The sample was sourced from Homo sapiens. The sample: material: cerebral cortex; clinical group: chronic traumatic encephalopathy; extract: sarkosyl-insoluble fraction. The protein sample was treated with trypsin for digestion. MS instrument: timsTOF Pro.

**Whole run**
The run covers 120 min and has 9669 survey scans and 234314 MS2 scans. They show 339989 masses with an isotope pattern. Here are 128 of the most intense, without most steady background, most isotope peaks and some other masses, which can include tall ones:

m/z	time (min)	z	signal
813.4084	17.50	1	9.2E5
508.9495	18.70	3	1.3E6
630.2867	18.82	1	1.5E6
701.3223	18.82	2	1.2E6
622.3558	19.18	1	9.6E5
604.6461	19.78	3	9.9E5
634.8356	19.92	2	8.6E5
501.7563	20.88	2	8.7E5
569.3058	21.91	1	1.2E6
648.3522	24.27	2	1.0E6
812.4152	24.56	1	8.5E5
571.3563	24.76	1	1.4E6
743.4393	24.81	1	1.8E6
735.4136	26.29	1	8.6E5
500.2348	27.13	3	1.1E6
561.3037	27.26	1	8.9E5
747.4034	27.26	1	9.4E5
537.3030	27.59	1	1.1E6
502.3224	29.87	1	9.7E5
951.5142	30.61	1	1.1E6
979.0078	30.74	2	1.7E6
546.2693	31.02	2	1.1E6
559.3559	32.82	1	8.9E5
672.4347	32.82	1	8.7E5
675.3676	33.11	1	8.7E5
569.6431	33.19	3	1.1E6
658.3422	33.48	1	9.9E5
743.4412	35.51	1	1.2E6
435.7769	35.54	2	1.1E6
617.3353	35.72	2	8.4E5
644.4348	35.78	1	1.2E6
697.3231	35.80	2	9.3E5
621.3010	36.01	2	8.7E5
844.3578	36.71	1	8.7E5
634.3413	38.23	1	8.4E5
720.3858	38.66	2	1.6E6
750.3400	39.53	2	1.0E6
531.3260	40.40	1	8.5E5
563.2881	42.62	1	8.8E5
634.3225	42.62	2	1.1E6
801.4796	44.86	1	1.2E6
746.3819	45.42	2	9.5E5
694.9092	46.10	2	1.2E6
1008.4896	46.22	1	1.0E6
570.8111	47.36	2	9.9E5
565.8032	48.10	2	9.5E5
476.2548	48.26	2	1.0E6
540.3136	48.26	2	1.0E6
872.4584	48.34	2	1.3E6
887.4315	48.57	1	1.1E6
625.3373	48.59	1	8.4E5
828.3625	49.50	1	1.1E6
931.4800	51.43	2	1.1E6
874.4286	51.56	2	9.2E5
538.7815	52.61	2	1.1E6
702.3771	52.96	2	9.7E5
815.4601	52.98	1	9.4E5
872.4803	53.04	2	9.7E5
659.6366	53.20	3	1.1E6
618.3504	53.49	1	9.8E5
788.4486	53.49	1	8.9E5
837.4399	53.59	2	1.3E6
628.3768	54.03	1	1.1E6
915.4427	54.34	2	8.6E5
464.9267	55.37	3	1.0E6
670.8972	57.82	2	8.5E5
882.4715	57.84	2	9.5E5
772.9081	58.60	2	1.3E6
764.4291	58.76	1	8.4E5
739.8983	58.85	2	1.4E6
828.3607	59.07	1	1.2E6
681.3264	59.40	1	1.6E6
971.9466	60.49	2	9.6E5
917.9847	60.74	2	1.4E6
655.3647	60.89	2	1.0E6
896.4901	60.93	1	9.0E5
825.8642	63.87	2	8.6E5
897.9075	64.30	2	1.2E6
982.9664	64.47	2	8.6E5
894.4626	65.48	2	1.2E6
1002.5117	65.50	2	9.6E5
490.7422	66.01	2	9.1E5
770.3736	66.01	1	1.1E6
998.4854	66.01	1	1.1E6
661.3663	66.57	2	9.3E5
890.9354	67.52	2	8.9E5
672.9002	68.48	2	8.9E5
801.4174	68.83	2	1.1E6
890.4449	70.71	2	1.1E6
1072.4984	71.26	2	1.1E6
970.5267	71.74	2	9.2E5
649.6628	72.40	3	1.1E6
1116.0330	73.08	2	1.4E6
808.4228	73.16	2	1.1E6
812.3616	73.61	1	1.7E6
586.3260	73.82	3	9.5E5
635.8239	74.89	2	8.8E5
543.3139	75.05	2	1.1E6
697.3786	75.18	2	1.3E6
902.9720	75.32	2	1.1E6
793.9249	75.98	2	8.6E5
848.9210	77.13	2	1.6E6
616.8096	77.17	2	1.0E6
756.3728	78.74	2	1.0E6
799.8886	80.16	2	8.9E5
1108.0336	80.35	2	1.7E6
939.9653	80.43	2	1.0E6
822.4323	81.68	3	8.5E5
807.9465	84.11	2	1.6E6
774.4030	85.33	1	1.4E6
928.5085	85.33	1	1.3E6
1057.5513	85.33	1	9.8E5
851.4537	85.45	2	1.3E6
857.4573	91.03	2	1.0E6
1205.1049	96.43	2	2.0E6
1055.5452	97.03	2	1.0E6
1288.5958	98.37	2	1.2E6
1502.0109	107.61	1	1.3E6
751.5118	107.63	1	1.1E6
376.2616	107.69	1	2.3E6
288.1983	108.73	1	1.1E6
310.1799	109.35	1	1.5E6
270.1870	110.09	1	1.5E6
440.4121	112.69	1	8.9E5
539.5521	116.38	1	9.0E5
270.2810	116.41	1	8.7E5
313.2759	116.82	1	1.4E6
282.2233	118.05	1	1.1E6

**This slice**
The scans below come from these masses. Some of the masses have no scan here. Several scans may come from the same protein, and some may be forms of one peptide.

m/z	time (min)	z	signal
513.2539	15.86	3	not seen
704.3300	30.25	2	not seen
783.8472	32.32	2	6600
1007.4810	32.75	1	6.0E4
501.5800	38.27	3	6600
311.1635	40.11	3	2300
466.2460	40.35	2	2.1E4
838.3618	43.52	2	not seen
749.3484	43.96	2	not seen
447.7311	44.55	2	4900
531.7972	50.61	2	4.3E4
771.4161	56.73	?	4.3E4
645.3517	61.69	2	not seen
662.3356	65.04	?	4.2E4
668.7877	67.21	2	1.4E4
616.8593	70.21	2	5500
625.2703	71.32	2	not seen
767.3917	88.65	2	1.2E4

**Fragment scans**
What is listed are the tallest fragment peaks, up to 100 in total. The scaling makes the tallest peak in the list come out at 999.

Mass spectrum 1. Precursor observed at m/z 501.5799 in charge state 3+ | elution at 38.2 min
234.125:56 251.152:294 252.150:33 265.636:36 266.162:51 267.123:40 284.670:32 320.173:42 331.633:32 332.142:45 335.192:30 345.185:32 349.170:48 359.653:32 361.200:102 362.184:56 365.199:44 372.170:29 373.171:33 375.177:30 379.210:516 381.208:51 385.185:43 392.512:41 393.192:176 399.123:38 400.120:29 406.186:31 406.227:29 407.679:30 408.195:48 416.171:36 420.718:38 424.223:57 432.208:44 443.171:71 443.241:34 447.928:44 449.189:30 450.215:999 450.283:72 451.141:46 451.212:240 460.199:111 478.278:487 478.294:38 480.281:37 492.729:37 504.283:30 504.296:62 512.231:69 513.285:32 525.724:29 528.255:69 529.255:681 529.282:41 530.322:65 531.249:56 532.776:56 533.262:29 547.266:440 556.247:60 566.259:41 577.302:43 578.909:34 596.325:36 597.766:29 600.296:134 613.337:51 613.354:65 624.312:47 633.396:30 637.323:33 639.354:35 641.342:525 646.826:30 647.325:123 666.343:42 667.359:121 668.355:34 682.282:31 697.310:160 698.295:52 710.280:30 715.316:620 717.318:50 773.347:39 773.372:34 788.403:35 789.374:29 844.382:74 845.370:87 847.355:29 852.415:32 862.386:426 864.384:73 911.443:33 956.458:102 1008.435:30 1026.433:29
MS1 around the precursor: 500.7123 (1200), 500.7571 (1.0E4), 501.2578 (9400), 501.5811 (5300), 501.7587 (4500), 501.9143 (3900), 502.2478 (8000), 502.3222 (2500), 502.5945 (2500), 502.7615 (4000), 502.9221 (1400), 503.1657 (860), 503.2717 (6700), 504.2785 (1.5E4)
Leading candidate: unidentified

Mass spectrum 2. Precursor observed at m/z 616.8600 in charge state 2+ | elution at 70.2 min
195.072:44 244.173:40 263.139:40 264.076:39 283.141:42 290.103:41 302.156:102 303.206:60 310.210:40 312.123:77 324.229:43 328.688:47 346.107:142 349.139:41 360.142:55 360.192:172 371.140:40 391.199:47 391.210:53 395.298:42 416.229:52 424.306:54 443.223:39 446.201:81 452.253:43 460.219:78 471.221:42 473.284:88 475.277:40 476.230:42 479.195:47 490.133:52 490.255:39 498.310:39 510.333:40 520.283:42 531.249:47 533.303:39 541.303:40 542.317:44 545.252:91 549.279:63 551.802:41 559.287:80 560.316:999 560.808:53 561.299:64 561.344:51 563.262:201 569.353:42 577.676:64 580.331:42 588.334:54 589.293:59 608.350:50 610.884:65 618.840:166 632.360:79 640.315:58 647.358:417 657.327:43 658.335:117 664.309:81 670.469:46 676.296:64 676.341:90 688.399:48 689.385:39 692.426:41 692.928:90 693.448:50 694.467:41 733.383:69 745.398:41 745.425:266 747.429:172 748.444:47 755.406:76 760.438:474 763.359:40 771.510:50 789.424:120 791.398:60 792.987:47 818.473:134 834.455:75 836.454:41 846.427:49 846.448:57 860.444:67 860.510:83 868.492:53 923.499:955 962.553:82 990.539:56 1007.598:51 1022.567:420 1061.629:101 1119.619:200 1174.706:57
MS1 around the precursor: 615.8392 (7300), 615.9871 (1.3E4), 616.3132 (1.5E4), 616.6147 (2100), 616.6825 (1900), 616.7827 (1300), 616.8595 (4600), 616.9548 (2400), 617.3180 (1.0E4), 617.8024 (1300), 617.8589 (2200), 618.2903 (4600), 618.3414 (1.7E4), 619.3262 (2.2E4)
Leading candidate: LPVYLNC(pam)VLK
Est. probability: 0.99
From: Protein transport protein Sec24C (SEC24C, P53992)
Fragment assignments: 310.210 -> b3 | 360.192 -> internal PVY | 391.199 -> internal YLN | 473.284 -> b4 | 533.303 -> y4 | 551.802 -> y9-NH3(2+) | 560.316 -> y9(2+) | 608.350 -> precursor-NH3(2+) | 647.358 -> y5 | 760.438 -> y6 | 923.499 -> y7 | 1022.567 -> y8 | 1119.619 -> y9

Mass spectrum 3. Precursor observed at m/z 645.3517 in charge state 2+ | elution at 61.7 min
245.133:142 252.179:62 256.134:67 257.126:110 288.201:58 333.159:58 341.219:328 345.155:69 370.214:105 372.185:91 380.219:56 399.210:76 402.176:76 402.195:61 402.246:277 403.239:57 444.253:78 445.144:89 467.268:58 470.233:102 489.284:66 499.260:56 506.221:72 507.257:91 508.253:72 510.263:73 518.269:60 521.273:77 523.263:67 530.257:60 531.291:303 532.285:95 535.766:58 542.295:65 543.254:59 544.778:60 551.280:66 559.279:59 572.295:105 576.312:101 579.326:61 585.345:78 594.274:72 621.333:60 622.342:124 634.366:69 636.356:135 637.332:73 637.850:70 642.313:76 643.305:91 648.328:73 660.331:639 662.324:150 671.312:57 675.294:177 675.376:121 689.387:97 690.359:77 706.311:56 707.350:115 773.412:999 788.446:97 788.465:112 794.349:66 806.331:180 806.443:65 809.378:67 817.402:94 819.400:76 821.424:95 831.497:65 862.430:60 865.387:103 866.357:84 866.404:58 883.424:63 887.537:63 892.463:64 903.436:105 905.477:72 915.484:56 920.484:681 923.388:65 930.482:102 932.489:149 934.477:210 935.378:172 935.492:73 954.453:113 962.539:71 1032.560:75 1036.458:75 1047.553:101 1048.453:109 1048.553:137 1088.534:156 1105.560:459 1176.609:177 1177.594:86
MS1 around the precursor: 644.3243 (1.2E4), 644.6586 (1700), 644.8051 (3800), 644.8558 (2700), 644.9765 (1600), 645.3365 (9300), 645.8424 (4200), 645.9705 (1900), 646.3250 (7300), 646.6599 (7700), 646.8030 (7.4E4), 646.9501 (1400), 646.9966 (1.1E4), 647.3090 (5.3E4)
Leading candidate: LAGQFLEELRN
Est. probability: 0.99
From: Myelin-oligodendrocyte glycoprotein (MOG, Q16653)
Fragment assignments: 257.126 -> internal AGQ | 333.159 -> internal GQF | 370.214 -> b4 | 402.246 -> y3 | 499.260 -> b5-H2O | 531.291 -> y4 | 544.778 -> y9-NH3(2+) | 579.326 -> b10(2+) | 642.313 -> y5-H2O | 643.305 -> y5-NH3 | 660.331 -> y5 | 773.412 -> y6 | 920.484 -> y7 | 1048.553 -> y8 | 1088.534 -> y9-NH3 | 1105.560 -> y9 | 1176.609 -> y10

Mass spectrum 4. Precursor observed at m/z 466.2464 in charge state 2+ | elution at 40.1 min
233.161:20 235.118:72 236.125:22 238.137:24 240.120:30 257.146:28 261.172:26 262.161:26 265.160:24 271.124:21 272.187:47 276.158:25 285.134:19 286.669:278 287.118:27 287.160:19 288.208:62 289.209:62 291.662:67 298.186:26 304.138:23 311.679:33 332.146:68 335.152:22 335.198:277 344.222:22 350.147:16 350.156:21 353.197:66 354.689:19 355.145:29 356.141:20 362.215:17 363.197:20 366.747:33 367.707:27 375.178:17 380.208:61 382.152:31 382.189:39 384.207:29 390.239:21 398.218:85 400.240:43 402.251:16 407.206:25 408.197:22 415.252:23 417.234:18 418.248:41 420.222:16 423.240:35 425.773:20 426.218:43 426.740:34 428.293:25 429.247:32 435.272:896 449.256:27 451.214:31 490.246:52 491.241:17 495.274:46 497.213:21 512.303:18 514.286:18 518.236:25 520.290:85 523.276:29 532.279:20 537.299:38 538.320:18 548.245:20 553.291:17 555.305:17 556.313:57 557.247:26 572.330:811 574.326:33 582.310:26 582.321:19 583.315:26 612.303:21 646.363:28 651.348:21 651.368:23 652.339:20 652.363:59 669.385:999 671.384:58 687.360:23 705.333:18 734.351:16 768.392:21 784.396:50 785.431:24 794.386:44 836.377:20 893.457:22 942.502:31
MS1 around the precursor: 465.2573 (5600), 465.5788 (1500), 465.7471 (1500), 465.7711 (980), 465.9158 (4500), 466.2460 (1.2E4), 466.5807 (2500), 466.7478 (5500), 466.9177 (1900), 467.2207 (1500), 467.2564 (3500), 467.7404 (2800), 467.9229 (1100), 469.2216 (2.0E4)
Leading candidate: FDPHFLR
Est. probability: 0.98
From: Myelin-oligodendrocyte glycoprotein (MOG, Q16653)
Fragment assignments: 235.118 -> internal PH | 285.134 -> internal HF | 286.669 -> y4(2+) | 288.208 -> y2 | 335.198 -> y5(2+) | 350.147 -> internal DPH | 382.189 -> internal PHF | 398.218 -> internal HFL | 418.248 -> y3-NH3 | 435.272 -> y3 | 495.274 -> internal PHFL | 497.213 -> b4 | 555.305 -> y4-NH3 | 572.330 -> y4 | 652.363 -> y5-NH3 | 669.385 -> y5 | 784.396 -> y6

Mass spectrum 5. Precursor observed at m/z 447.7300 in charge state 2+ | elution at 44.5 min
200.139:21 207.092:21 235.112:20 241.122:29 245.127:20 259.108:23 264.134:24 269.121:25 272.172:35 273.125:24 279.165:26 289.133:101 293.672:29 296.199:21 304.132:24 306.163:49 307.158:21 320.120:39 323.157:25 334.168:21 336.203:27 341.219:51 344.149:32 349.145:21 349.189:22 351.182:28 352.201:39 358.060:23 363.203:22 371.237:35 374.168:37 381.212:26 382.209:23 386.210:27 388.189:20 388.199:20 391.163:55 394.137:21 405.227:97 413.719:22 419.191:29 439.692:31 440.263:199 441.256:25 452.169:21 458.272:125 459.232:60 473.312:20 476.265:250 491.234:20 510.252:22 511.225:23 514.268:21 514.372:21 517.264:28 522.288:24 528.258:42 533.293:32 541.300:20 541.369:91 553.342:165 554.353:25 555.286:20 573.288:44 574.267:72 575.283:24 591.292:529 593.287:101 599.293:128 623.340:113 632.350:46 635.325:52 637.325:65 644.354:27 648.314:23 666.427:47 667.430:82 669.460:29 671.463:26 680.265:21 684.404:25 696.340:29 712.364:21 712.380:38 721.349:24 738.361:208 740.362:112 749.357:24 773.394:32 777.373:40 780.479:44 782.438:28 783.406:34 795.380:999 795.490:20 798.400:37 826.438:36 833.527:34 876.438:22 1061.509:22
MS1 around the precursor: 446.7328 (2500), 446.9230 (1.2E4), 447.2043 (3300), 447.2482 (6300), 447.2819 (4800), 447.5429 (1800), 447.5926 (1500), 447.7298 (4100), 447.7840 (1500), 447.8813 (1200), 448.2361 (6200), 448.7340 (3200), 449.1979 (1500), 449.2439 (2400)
Leading candidate: VGFDAVMR
Est. probability: 0.99
From: Protein transport protein Sec24C (SEC24C, P53992)
Fragment assignments: 289.133 -> y2-NH3 | 306.163 -> y2 | 388.199 -> y3-NH3 | 391.163 -> internal GFDA | 405.227 -> y3 | 419.191 -> b4 | 476.265 -> y4 | 574.267 -> y5-NH3 | 591.292 -> y5 | 738.361 -> y6 | 777.373 -> y7-H2O | 795.380 -> y7

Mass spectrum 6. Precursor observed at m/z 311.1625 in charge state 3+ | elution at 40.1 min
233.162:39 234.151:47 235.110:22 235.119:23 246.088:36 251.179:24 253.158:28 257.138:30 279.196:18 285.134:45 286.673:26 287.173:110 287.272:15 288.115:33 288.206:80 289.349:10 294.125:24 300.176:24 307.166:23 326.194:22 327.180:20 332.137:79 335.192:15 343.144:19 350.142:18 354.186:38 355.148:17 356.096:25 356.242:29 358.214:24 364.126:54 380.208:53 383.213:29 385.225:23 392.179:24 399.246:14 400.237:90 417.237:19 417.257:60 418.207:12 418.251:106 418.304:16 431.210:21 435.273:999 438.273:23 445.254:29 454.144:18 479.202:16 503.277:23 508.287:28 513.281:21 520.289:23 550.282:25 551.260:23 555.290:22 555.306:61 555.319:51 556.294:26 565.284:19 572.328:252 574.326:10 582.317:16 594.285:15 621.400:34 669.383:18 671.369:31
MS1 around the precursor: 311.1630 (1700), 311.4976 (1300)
Same neutral mass as scan 4, in a different charge state and at about the same time. Recurring here: scan 4's y2, y3, y4, y4(2+), y5 and y5(2+).
Leading candidate: FDPHFLR
Est. probability: 0.85
Close rivals: something else (prob. 0.15)
From: Myelin-oligodendrocyte glycoprotein (MOG, Q16653)
Fragment assignments: 235.110 -> a2 | 235.119 -> internal PH | 257.138 -> internal HF-CO | 285.134 -> internal HF | 286.673 -> y4(2+) | 288.206 -> y2 | 335.192 -> y5(2+) | 418.251 -> y3-NH3 | 435.273 -> y3 | 479.202 -> b4-H2O | 555.306 -> y4-NH3 | 572.328 -> y4 | 669.383 -> y5

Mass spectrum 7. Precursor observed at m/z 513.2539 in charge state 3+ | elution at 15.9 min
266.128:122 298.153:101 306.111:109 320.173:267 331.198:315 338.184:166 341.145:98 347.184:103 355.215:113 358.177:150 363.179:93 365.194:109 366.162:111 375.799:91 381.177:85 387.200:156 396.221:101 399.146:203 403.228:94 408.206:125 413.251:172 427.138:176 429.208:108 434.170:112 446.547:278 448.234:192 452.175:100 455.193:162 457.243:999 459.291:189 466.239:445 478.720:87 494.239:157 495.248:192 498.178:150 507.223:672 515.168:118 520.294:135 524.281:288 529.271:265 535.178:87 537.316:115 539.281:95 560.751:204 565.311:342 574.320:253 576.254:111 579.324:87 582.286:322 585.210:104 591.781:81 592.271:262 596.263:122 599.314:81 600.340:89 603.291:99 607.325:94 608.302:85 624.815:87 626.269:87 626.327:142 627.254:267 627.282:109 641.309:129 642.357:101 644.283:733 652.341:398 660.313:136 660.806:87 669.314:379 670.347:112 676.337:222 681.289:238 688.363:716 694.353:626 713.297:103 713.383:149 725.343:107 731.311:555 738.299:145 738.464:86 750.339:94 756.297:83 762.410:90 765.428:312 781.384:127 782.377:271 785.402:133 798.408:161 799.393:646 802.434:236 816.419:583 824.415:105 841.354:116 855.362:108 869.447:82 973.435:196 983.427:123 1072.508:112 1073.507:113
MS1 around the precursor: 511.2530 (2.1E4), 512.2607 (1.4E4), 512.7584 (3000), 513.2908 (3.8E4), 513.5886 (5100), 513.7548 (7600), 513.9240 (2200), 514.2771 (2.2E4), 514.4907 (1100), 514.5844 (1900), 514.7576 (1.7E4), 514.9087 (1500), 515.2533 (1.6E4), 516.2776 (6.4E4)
Leading candidate: SLHQVEISHC(pam)DAK
Est. probability: 0.99
From: Nischarin (NISCH, Q9Y2I1)
Fragment assignments: 320.173 -> b3-H2O | 338.184 -> b3 | 365.194 -> internal HQV | 366.162 -> y6(2+) | 399.146 -> internal SHC(pam) | 427.138 -> internal HC(pam)D | 446.547 -> y11(3+) | 448.234 -> b4-H2O | 466.239 -> b4 | 494.239 -> internal HQVE | 498.178 -> internal HC(pam)DA | 507.223 -> y4 | 537.316 -> a5 | 565.311 -> b5 | 591.781 -> y10-H2O(2+) | 592.271 -> y10-NH3(2+) | 603.291 -> b10(2+) | 626.269 -> y5-H2O | 627.254 -> y5-NH3 | 644.283 -> y5 | 660.313 -> y11-H2O(2+) | 660.806 -> b11(2+) | 669.314 -> y11(2+) | 676.337 -> b6-H2O | 694.353 -> b6 | 713.297 -> y6-H2O | 731.311 -> y6 | 973.435 -> y8 | 1072.508 -> y9 | 1073.507 -> y9 isotope

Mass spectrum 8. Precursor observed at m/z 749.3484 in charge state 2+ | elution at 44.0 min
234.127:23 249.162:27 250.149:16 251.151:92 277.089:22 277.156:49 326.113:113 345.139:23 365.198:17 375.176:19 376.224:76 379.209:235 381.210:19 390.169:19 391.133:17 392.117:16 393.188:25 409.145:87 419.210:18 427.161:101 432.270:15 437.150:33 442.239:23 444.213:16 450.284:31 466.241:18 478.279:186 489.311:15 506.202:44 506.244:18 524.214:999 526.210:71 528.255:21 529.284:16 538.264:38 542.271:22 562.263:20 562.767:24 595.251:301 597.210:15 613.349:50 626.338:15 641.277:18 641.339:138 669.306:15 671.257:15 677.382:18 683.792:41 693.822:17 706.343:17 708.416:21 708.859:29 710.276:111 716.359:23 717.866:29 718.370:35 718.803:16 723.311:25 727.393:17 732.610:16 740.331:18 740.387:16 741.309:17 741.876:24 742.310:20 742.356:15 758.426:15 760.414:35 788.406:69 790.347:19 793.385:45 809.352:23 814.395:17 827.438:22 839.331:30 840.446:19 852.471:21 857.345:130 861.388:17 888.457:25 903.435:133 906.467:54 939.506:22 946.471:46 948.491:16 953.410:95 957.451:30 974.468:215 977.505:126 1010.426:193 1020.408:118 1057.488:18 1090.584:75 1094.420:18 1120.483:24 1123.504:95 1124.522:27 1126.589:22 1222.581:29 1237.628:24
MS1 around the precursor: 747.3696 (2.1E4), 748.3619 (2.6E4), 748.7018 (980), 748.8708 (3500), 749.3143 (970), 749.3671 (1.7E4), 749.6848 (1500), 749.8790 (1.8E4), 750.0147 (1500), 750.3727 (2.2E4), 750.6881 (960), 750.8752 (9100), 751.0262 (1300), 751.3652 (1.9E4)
Leading candidate: LHQVYFDAPTC(triox)R
Est. probability: 0.90
From: Synaptophysin (SYP, P08247)
Fragment assignments: 251.151 -> b2 | 326.113 -> y2 | 379.209 -> b3 | 427.161 -> y3 | 450.284 -> a4 | 478.279 -> b4 | 506.202 -> y4-H2O | 524.214 -> y4 | 528.255 -> internal HQVY | 538.264 -> internal QVYF | 595.251 -> y5 | 613.349 -> a5 | 641.339 -> b5 | 683.792 -> y11-H2O(2+) | 710.276 -> y6 | 740.331 -> precursor-H2O(2+) | 760.414 -> a6 | 788.406 -> b6 | 839.331 -> y7-H2O | 857.345 -> y7 | 903.435 -> b7 | 946.471 -> a8 | 957.451 -> b8-NH3 | 974.468 -> b8 | 1020.408 -> y8

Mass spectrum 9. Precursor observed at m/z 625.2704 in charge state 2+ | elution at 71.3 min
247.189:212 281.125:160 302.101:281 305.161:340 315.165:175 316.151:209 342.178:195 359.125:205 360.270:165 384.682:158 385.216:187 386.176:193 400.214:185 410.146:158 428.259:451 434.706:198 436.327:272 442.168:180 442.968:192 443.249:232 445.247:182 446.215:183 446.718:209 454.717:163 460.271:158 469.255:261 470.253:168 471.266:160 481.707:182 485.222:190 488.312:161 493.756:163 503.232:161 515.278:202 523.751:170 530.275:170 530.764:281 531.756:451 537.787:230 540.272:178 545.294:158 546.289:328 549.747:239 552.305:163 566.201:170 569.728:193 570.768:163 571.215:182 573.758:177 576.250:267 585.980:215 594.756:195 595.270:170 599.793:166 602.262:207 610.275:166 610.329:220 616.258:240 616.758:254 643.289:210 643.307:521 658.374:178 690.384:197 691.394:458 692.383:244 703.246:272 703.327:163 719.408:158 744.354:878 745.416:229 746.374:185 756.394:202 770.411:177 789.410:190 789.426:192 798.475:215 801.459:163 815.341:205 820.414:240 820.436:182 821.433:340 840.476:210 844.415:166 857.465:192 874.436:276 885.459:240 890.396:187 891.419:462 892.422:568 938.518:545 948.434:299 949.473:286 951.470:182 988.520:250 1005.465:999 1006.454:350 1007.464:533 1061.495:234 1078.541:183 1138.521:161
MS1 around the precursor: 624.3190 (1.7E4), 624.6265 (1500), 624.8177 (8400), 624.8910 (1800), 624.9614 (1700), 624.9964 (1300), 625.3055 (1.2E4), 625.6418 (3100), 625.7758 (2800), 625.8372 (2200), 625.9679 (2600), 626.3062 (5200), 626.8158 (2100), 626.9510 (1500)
Leading candidate: DEGGFTC(pam)FFR
Est. probability: 0.99
From: Myelin-oligodendrocyte glycoprotein (MOG, Q16653)
Fragment assignments: 302.101 -> b3 | 305.161 -> y2-NH3 | 359.125 -> b4 | 446.215 -> y6(2+) | 446.718 -> y6(2+) isotope | 469.255 -> y3 | 503.232 -> y8(2+) | 616.258 -> precursor-H2O(2+) | 616.758 -> precursor-NH3(2+) | 643.307 -> y4 | 744.354 -> y5 | 891.419 -> y6 | 948.434 -> y7 | 1005.465 -> y8

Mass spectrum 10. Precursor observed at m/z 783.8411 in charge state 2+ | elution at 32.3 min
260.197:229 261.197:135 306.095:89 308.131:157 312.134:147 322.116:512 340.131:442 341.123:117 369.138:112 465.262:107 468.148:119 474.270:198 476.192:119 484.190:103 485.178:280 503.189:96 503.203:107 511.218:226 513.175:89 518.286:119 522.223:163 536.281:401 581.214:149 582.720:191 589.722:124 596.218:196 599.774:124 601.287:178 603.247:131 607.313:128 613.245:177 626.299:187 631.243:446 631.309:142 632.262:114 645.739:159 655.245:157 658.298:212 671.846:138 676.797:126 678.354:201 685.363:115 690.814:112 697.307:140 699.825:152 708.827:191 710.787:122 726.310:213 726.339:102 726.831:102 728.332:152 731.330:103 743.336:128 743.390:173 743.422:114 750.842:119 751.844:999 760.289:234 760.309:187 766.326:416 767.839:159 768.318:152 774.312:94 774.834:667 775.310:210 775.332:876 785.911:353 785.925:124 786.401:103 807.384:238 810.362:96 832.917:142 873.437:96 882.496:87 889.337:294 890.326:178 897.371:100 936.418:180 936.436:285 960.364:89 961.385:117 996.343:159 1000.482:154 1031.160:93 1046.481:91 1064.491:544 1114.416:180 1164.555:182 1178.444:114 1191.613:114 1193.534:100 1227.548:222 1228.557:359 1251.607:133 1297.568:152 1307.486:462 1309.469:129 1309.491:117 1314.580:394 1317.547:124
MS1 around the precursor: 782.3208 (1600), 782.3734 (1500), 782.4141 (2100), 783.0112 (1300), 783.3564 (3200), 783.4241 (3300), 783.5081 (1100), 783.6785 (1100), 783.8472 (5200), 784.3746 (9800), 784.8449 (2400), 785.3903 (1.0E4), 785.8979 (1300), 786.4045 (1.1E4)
Leading candidate: DHSYQEEAAM(ox)ELK
Est. probability: 0.99
From: Myelin-oligodendrocyte glycoprotein (MOG, Q16653)
Fragment assignments: 260.197 -> y2 | 312.134 -> a3 | 322.116 -> b3-H2O | 340.131 -> b3 | 485.178 -> b4-H2O | 503.189 -> b4 | 536.281 -> y4 | 581.214 -> b10-NH3(2+) | 589.722 -> b10(2+) | 607.313 -> y5 | 613.245 -> b5-H2O | 631.243 -> b5 | 645.739 -> b11-NH3(2+) | 678.354 -> y6 | 710.787 -> b12(2+) | 726.339 -> y12(2+) | 743.390 -> y7-CH4SO | 751.844 -> precursor-CH4SO(2+) | 760.289 -> b6 | 774.834 -> precursor-H2O(2+) | 775.332 -> precursor-NH3(2+) | 807.384 -> y7 | 889.337 -> b7 | 936.436 -> y8 | 960.364 -> b8 | 1046.481 -> y9-H2O | 1064.491 -> y9 | 1178.444 -> b10 | 1227.548 -> y10 | 1297.568 -> y11-NH3 | 1307.486 -> b11 | 1314.580 -> y11

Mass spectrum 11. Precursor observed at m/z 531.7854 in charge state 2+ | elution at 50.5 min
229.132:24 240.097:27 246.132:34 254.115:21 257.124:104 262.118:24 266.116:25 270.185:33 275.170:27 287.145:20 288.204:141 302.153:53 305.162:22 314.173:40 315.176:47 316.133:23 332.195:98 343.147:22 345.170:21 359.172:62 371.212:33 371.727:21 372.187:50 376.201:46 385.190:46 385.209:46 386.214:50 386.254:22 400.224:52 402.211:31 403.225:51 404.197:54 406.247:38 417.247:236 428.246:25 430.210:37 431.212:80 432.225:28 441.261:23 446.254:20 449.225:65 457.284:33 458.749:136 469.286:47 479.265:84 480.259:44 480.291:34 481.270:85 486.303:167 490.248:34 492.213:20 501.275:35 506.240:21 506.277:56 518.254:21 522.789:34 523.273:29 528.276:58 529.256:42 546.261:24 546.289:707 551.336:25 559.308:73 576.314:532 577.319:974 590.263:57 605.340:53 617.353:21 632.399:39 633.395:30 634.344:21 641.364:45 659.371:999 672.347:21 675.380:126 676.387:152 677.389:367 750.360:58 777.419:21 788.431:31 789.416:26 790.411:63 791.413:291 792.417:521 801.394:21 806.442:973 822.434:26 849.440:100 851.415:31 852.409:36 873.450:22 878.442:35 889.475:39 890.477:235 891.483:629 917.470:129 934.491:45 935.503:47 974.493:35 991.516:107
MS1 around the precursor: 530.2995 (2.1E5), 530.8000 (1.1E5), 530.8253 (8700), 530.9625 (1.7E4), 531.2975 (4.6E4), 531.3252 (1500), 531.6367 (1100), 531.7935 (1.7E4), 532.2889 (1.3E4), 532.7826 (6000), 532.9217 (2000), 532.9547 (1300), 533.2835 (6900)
Leading candidate: AGQFLEELR
Est. probability: 0.99
From: Myelin-oligodendrocyte glycoprotein (MOG, Q16653)
Fragment assignments: 229.132 -> a3 | 240.097 -> b3-NH3 | 257.124 -> b3 | 288.204 -> y2 | 376.201 -> a4 | 400.224 -> y3-NH3 | 404.197 -> b4 | 417.247 -> y3 | 458.749 -> y7-H2O(2+) | 523.273 -> precursor-NH3(2+) | 528.276 -> y4-H2O | 529.256 -> y4-NH3 | 546.289 -> y4 | 641.364 -> y5-H2O | 659.371 -> y5 | 788.431 -> y6-H2O | 789.416 -> y6-NH3 | 806.442 -> y6 | 917.470 -> y7-NH3 | 934.491 -> y7 | 935.503 -> y7 isotope | 974.493 -> y8-NH3 | 991.516 -> y8

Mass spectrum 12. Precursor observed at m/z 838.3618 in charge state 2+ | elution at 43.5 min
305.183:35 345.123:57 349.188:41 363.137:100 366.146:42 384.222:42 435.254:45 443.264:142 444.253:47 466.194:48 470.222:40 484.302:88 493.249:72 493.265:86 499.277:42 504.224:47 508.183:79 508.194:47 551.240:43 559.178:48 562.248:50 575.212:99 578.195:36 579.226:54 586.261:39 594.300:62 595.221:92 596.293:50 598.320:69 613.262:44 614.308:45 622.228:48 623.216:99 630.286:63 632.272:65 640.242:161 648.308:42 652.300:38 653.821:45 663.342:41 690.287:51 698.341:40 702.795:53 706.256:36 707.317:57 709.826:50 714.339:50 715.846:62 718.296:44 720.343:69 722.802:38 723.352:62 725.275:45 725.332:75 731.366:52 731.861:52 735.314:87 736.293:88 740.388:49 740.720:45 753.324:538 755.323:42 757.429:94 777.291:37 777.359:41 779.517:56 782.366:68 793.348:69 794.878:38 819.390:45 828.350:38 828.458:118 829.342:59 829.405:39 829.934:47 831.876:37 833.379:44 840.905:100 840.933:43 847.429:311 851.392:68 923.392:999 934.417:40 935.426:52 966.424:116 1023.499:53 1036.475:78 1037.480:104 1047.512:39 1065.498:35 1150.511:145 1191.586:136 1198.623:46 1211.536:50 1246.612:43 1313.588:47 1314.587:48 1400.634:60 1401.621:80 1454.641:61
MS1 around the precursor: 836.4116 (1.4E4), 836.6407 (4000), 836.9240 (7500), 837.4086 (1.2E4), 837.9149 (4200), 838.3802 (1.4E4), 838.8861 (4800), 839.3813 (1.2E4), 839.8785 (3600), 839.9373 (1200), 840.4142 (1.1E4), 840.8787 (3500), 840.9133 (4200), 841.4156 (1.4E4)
Leading candidate: C(pam)TSYNIPC(pam)TSDMAK
Est. probability: 0.99
From: Protein transport protein Sec24C (SEC24C, P53992)
Fragment assignments: 345.123 -> b3-H2O | 349.188 -> y3 | 363.137 -> b3 | 466.194 -> internal TSYN | 508.183 -> b4-H2O | 551.240 -> y5 | 575.212 -> internal PC(pam)TSD | 622.228 -> b5-H2O | 623.216 -> b5-NH3 | 640.242 -> b5 | 652.300 -> y6 | 706.256 -> internal PC(pam)TSDM | 725.332 -> a6 | 735.314 -> b6-H2O | 736.293 -> b6-NH3 | 753.324 -> b6 | 829.342 -> precursor-H2O(2+) | 923.392 -> y8 | 1036.475 -> y9 | 1150.511 -> y10 | 1313.588 -> y11 | 1314.587 -> y11 isotope | 1400.634 -> y12

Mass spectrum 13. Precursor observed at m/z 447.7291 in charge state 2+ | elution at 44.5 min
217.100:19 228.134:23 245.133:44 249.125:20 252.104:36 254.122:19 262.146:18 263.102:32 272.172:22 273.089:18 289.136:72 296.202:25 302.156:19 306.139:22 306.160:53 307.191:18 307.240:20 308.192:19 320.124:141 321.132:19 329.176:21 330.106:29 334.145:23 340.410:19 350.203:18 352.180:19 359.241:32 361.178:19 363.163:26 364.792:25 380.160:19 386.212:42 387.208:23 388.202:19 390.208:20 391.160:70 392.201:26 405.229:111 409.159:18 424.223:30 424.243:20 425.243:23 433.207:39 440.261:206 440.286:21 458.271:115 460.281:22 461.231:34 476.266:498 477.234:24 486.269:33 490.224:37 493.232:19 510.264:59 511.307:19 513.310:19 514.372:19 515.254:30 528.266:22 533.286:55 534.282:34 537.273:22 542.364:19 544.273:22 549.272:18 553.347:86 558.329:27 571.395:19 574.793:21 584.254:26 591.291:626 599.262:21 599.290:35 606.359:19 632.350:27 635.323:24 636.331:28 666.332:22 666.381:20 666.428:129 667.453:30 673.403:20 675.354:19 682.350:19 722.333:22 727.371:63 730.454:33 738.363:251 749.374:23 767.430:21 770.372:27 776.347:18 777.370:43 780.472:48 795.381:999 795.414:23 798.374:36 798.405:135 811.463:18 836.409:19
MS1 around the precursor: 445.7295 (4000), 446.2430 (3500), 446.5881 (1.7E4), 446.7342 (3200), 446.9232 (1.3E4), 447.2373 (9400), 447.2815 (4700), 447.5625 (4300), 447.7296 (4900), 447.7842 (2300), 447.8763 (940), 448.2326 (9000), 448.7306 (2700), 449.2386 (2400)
Same precursor as scan 5 and at about the same time. Recurring here: scan 5's y2, y3, y4, y5, y6 and y7.
Leading candidate: VGFDAVMR
Est. probability: 0.99
From: Protein transport protein Sec24C (SEC24C, P53992)
Fragment assignments: 263.102 -> internal FD | 289.136 -> y2-NH3 | 306.160 -> y2 | 320.124 -> internal GFD | 388.202 -> y3-NH3 | 391.160 -> internal GFDA | 405.229 -> y3 | 433.207 -> internal FDAV | 476.266 -> y4 | 490.224 -> b5 | 591.291 -> y5 | 738.363 -> y6 | 777.370 -> y7-H2O | 795.381 -> y7

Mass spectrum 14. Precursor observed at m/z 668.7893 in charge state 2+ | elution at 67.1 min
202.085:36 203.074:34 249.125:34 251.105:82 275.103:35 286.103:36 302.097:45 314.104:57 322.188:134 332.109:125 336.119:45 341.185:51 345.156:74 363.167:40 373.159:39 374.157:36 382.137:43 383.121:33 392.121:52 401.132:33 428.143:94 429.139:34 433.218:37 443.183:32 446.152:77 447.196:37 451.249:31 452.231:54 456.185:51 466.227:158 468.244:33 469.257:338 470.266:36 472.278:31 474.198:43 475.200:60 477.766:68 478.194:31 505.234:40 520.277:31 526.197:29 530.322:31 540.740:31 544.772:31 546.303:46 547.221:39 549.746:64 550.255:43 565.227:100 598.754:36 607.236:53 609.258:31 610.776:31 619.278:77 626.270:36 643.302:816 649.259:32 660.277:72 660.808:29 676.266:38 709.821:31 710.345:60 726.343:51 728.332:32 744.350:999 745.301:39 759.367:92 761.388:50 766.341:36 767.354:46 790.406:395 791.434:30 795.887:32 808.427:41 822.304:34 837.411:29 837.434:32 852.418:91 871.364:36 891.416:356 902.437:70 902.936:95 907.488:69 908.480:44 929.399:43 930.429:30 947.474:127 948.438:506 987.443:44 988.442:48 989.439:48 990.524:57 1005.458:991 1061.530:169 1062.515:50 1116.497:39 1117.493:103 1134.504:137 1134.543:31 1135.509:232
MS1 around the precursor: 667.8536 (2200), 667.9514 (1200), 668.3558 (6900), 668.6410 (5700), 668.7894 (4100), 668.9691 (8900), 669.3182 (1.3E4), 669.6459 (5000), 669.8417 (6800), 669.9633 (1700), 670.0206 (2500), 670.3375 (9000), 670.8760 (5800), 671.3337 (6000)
Compared with scan 9, this peptide measures about 87.04 Da heavier. Recurring here: scan 9's y3, y4, y5, y6, y7 and y8. Moved by the same mass: scan 9's b4 to 446.152 (b5 here).
Leading candidate: SDEGGFTC(pam)FFR
Est. probability: 0.99
From: Myelin-oligodendrocyte glycoprotein (MOG, Q16653)
Fragment assignments: 249.125 -> internal FT | 302.097 -> internal DEG | 322.188 -> y2 | 332.109 -> b3 | 363.167 -> internal GGFT | 428.143 -> b5-H2O | 446.152 -> b5 | 451.249 -> y3-H2O | 452.231 -> y3-NH3 | 469.257 -> y3 | 626.270 -> y4-NH3 | 643.302 -> y4 | 660.277 -> precursor-NH3(2+) | 726.343 -> y5-H2O | 744.350 -> y5 | 891.416 -> y6 | 930.429 -> y7-H2O | 948.438 -> y7 | 987.443 -> y8-H2O | 988.442 -> y8-NH3 | 989.439 -> y8-NH3 isotope | 1005.458 -> y8 | 1116.497 -> y9-H2O | 1134.504 -> y9

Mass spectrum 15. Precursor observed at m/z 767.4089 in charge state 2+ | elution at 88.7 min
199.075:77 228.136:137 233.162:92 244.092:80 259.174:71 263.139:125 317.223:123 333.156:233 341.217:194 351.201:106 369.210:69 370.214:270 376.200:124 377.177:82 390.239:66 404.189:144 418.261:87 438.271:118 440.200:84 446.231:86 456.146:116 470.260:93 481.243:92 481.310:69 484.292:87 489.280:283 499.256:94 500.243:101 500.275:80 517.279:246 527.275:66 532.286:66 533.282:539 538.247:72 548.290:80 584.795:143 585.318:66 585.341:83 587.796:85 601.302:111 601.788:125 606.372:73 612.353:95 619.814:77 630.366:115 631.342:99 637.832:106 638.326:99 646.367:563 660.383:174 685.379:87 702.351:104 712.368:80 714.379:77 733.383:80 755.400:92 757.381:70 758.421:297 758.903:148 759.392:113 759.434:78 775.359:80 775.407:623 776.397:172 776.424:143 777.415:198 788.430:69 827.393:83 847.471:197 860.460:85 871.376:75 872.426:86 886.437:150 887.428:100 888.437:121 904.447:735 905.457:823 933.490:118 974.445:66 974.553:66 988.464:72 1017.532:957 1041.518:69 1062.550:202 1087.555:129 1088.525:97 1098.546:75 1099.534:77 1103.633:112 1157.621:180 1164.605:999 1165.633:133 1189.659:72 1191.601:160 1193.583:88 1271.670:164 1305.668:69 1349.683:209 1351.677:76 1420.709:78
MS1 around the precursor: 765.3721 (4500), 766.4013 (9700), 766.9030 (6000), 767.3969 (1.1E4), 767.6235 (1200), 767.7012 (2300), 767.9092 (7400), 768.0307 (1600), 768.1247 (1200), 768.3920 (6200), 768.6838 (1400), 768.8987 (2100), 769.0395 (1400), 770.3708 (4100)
Relative to scan 3, this peptide measures about 244.11 Da heavier. Recurring here: scan 3's b4. Shifted by that mass: scan 3's y3 to 646.367 (y5 here), y4 to 775.407 (y6 here), y5 to 904.447 (y7 here), y6 to 1017.532 (y8 here), y7 to 1164.605 (y9 here).
Leading candidate: LAGQFLEELRNPF
Est. probability: 0.99
From: Myelin-oligodendrocyte glycoprotein (MOG, Q16653)
Fragment assignments: 263.139 -> y2 | 333.156 -> internal GQF | 370.214 -> b4 | 377.177 -> y3 | 404.189 -> internal AGQF | 489.280 -> a5 | 500.243 -> b5-NH3 | 500.275 -> y8-H2O(2+) | 517.279 -> b5 | 533.282 -> y4 | 612.353 -> b6-H2O | 630.366 -> b6 | 637.832 -> y10-H2O(2+) | 638.326 -> y10-NH3(2+) | 646.367 -> y5 | 702.351 -> y12-NH3(2+) | 758.903 -> precursor-NH3(2+) | 759.392 -> b7 | 775.407 -> y6 | 886.437 -> y7-H2O | 887.428 -> y7-NH3 | 888.437 -> b8 | 904.447 -> y7 | 905.457 -> y7 isotope | 1017.532 -> y8 | 1157.621 -> b10 | 1164.605 -> y9 | 1271.670 -> b11 | 1349.683 -> y11 | 1351.677 -> b12-NH3 | 1420.709 -> y12

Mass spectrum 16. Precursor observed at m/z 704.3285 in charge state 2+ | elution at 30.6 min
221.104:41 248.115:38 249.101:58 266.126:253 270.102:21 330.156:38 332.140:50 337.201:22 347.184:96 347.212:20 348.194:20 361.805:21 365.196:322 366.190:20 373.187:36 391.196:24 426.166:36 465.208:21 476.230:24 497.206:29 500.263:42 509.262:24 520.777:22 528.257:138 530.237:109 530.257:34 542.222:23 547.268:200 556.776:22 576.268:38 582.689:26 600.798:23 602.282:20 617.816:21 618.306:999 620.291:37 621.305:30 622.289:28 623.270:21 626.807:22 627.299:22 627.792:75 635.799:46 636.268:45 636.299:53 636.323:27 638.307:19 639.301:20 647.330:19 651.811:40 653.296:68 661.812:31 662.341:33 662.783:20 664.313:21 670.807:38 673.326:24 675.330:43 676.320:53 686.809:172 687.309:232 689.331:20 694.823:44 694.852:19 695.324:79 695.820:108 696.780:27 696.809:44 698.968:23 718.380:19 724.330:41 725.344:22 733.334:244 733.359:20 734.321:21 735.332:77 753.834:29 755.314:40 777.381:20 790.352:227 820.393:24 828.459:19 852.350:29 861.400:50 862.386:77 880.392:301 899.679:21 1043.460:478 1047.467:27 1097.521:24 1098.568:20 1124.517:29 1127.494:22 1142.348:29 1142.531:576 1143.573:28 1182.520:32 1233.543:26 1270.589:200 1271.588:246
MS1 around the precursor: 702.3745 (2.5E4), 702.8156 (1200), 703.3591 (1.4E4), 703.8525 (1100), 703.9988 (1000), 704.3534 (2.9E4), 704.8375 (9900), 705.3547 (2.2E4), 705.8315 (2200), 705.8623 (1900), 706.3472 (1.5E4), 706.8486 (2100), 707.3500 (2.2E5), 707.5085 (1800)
Leading candidate: HQVYFDAPTC(pam)R
Est. probability: 0.99
From: Synaptophysin (SYP, P08247)
Fragment assignments: 248.115 -> b2-H2O | 249.101 -> b2-NH3 | 266.126 -> b2 | 332.140 -> y2-NH3 | 337.201 -> a3 | 347.184 -> b3-H2O | 365.196 -> b3 | 391.196 -> internal QVY | 426.166 -> internal YFD | 497.206 -> internal YFDA | 500.263 -> a4 | 528.257 -> b4 | 530.237 -> y4-NH3 | 530.257 -> b9(2+) | 547.268 -> y4 | 618.306 -> y5 | 635.799 -> y10(2+) | 636.299 -> y10(2+) isotope | 647.330 -> a5 | 675.330 -> b5 | 695.324 -> precursor-H2O(2+) | 695.820 -> precursor-NH3(2+) | 733.334 -> y6 | 790.352 -> b6 | 861.400 -> b7 | 862.386 -> y7-H2O | 880.392 -> y7 | 1043.460 -> y8 | 1124.517 -> y9-H2O | 1142.531 -> y9 | 1233.543 -> b10 | 1270.589 -> y10 | 1271.588 -> y10 isotope

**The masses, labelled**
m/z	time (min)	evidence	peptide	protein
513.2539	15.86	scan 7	SLHQVEISHC(pam)DAK	NISCH
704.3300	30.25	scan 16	HQVYFDAPTC(pam)R	SYP
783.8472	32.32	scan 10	DHSYQEEAAM(ox)ELK	MOG
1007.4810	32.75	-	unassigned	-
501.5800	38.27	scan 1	unassigned	-
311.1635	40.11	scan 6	FDPHFLR	MOG
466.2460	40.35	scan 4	FDPHFLR	MOG
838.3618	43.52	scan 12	C(pam)TSYNIPC(pam)TSDMAK	SEC24C
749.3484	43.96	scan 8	LHQVYFDAPTC(triox)R	SYP
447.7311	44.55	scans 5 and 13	VGFDAVMR	SEC24C
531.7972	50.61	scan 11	AGQFLEELR	MOG
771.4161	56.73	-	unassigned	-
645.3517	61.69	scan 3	LAGQFLEELRN	MOG
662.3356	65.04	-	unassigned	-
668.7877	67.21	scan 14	SDEGGFTC(pam)FFR	MOG
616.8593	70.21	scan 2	LPVYLNC(pam)VLK	SEC24C
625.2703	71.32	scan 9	DEGGFTC(pam)FFR	MOG
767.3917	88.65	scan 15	LAGQFLEELRNPF	MOG

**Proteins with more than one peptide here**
- Scans 2, 5, 12 and 13: 3 peptides of Protein transport protein Sec24C (SEC24C, P53992). These scans cover residues 376-389, 747-754 and 904-913 of its 1094 residues.
- Scans 3, 4, 6, 9, 10, 11, 14 and 15: 7 peptides of Myelin-oligodendrocyte glycoprotein (MOG, Q16653). These scans cover residues 120-143, 197-203 and 235-247 of its 247 residues.
- Scans 8 and 16: 2 peptides of Synaptophysin (SYP, P08247). These scans cover residues 77-88 of its 313 residues.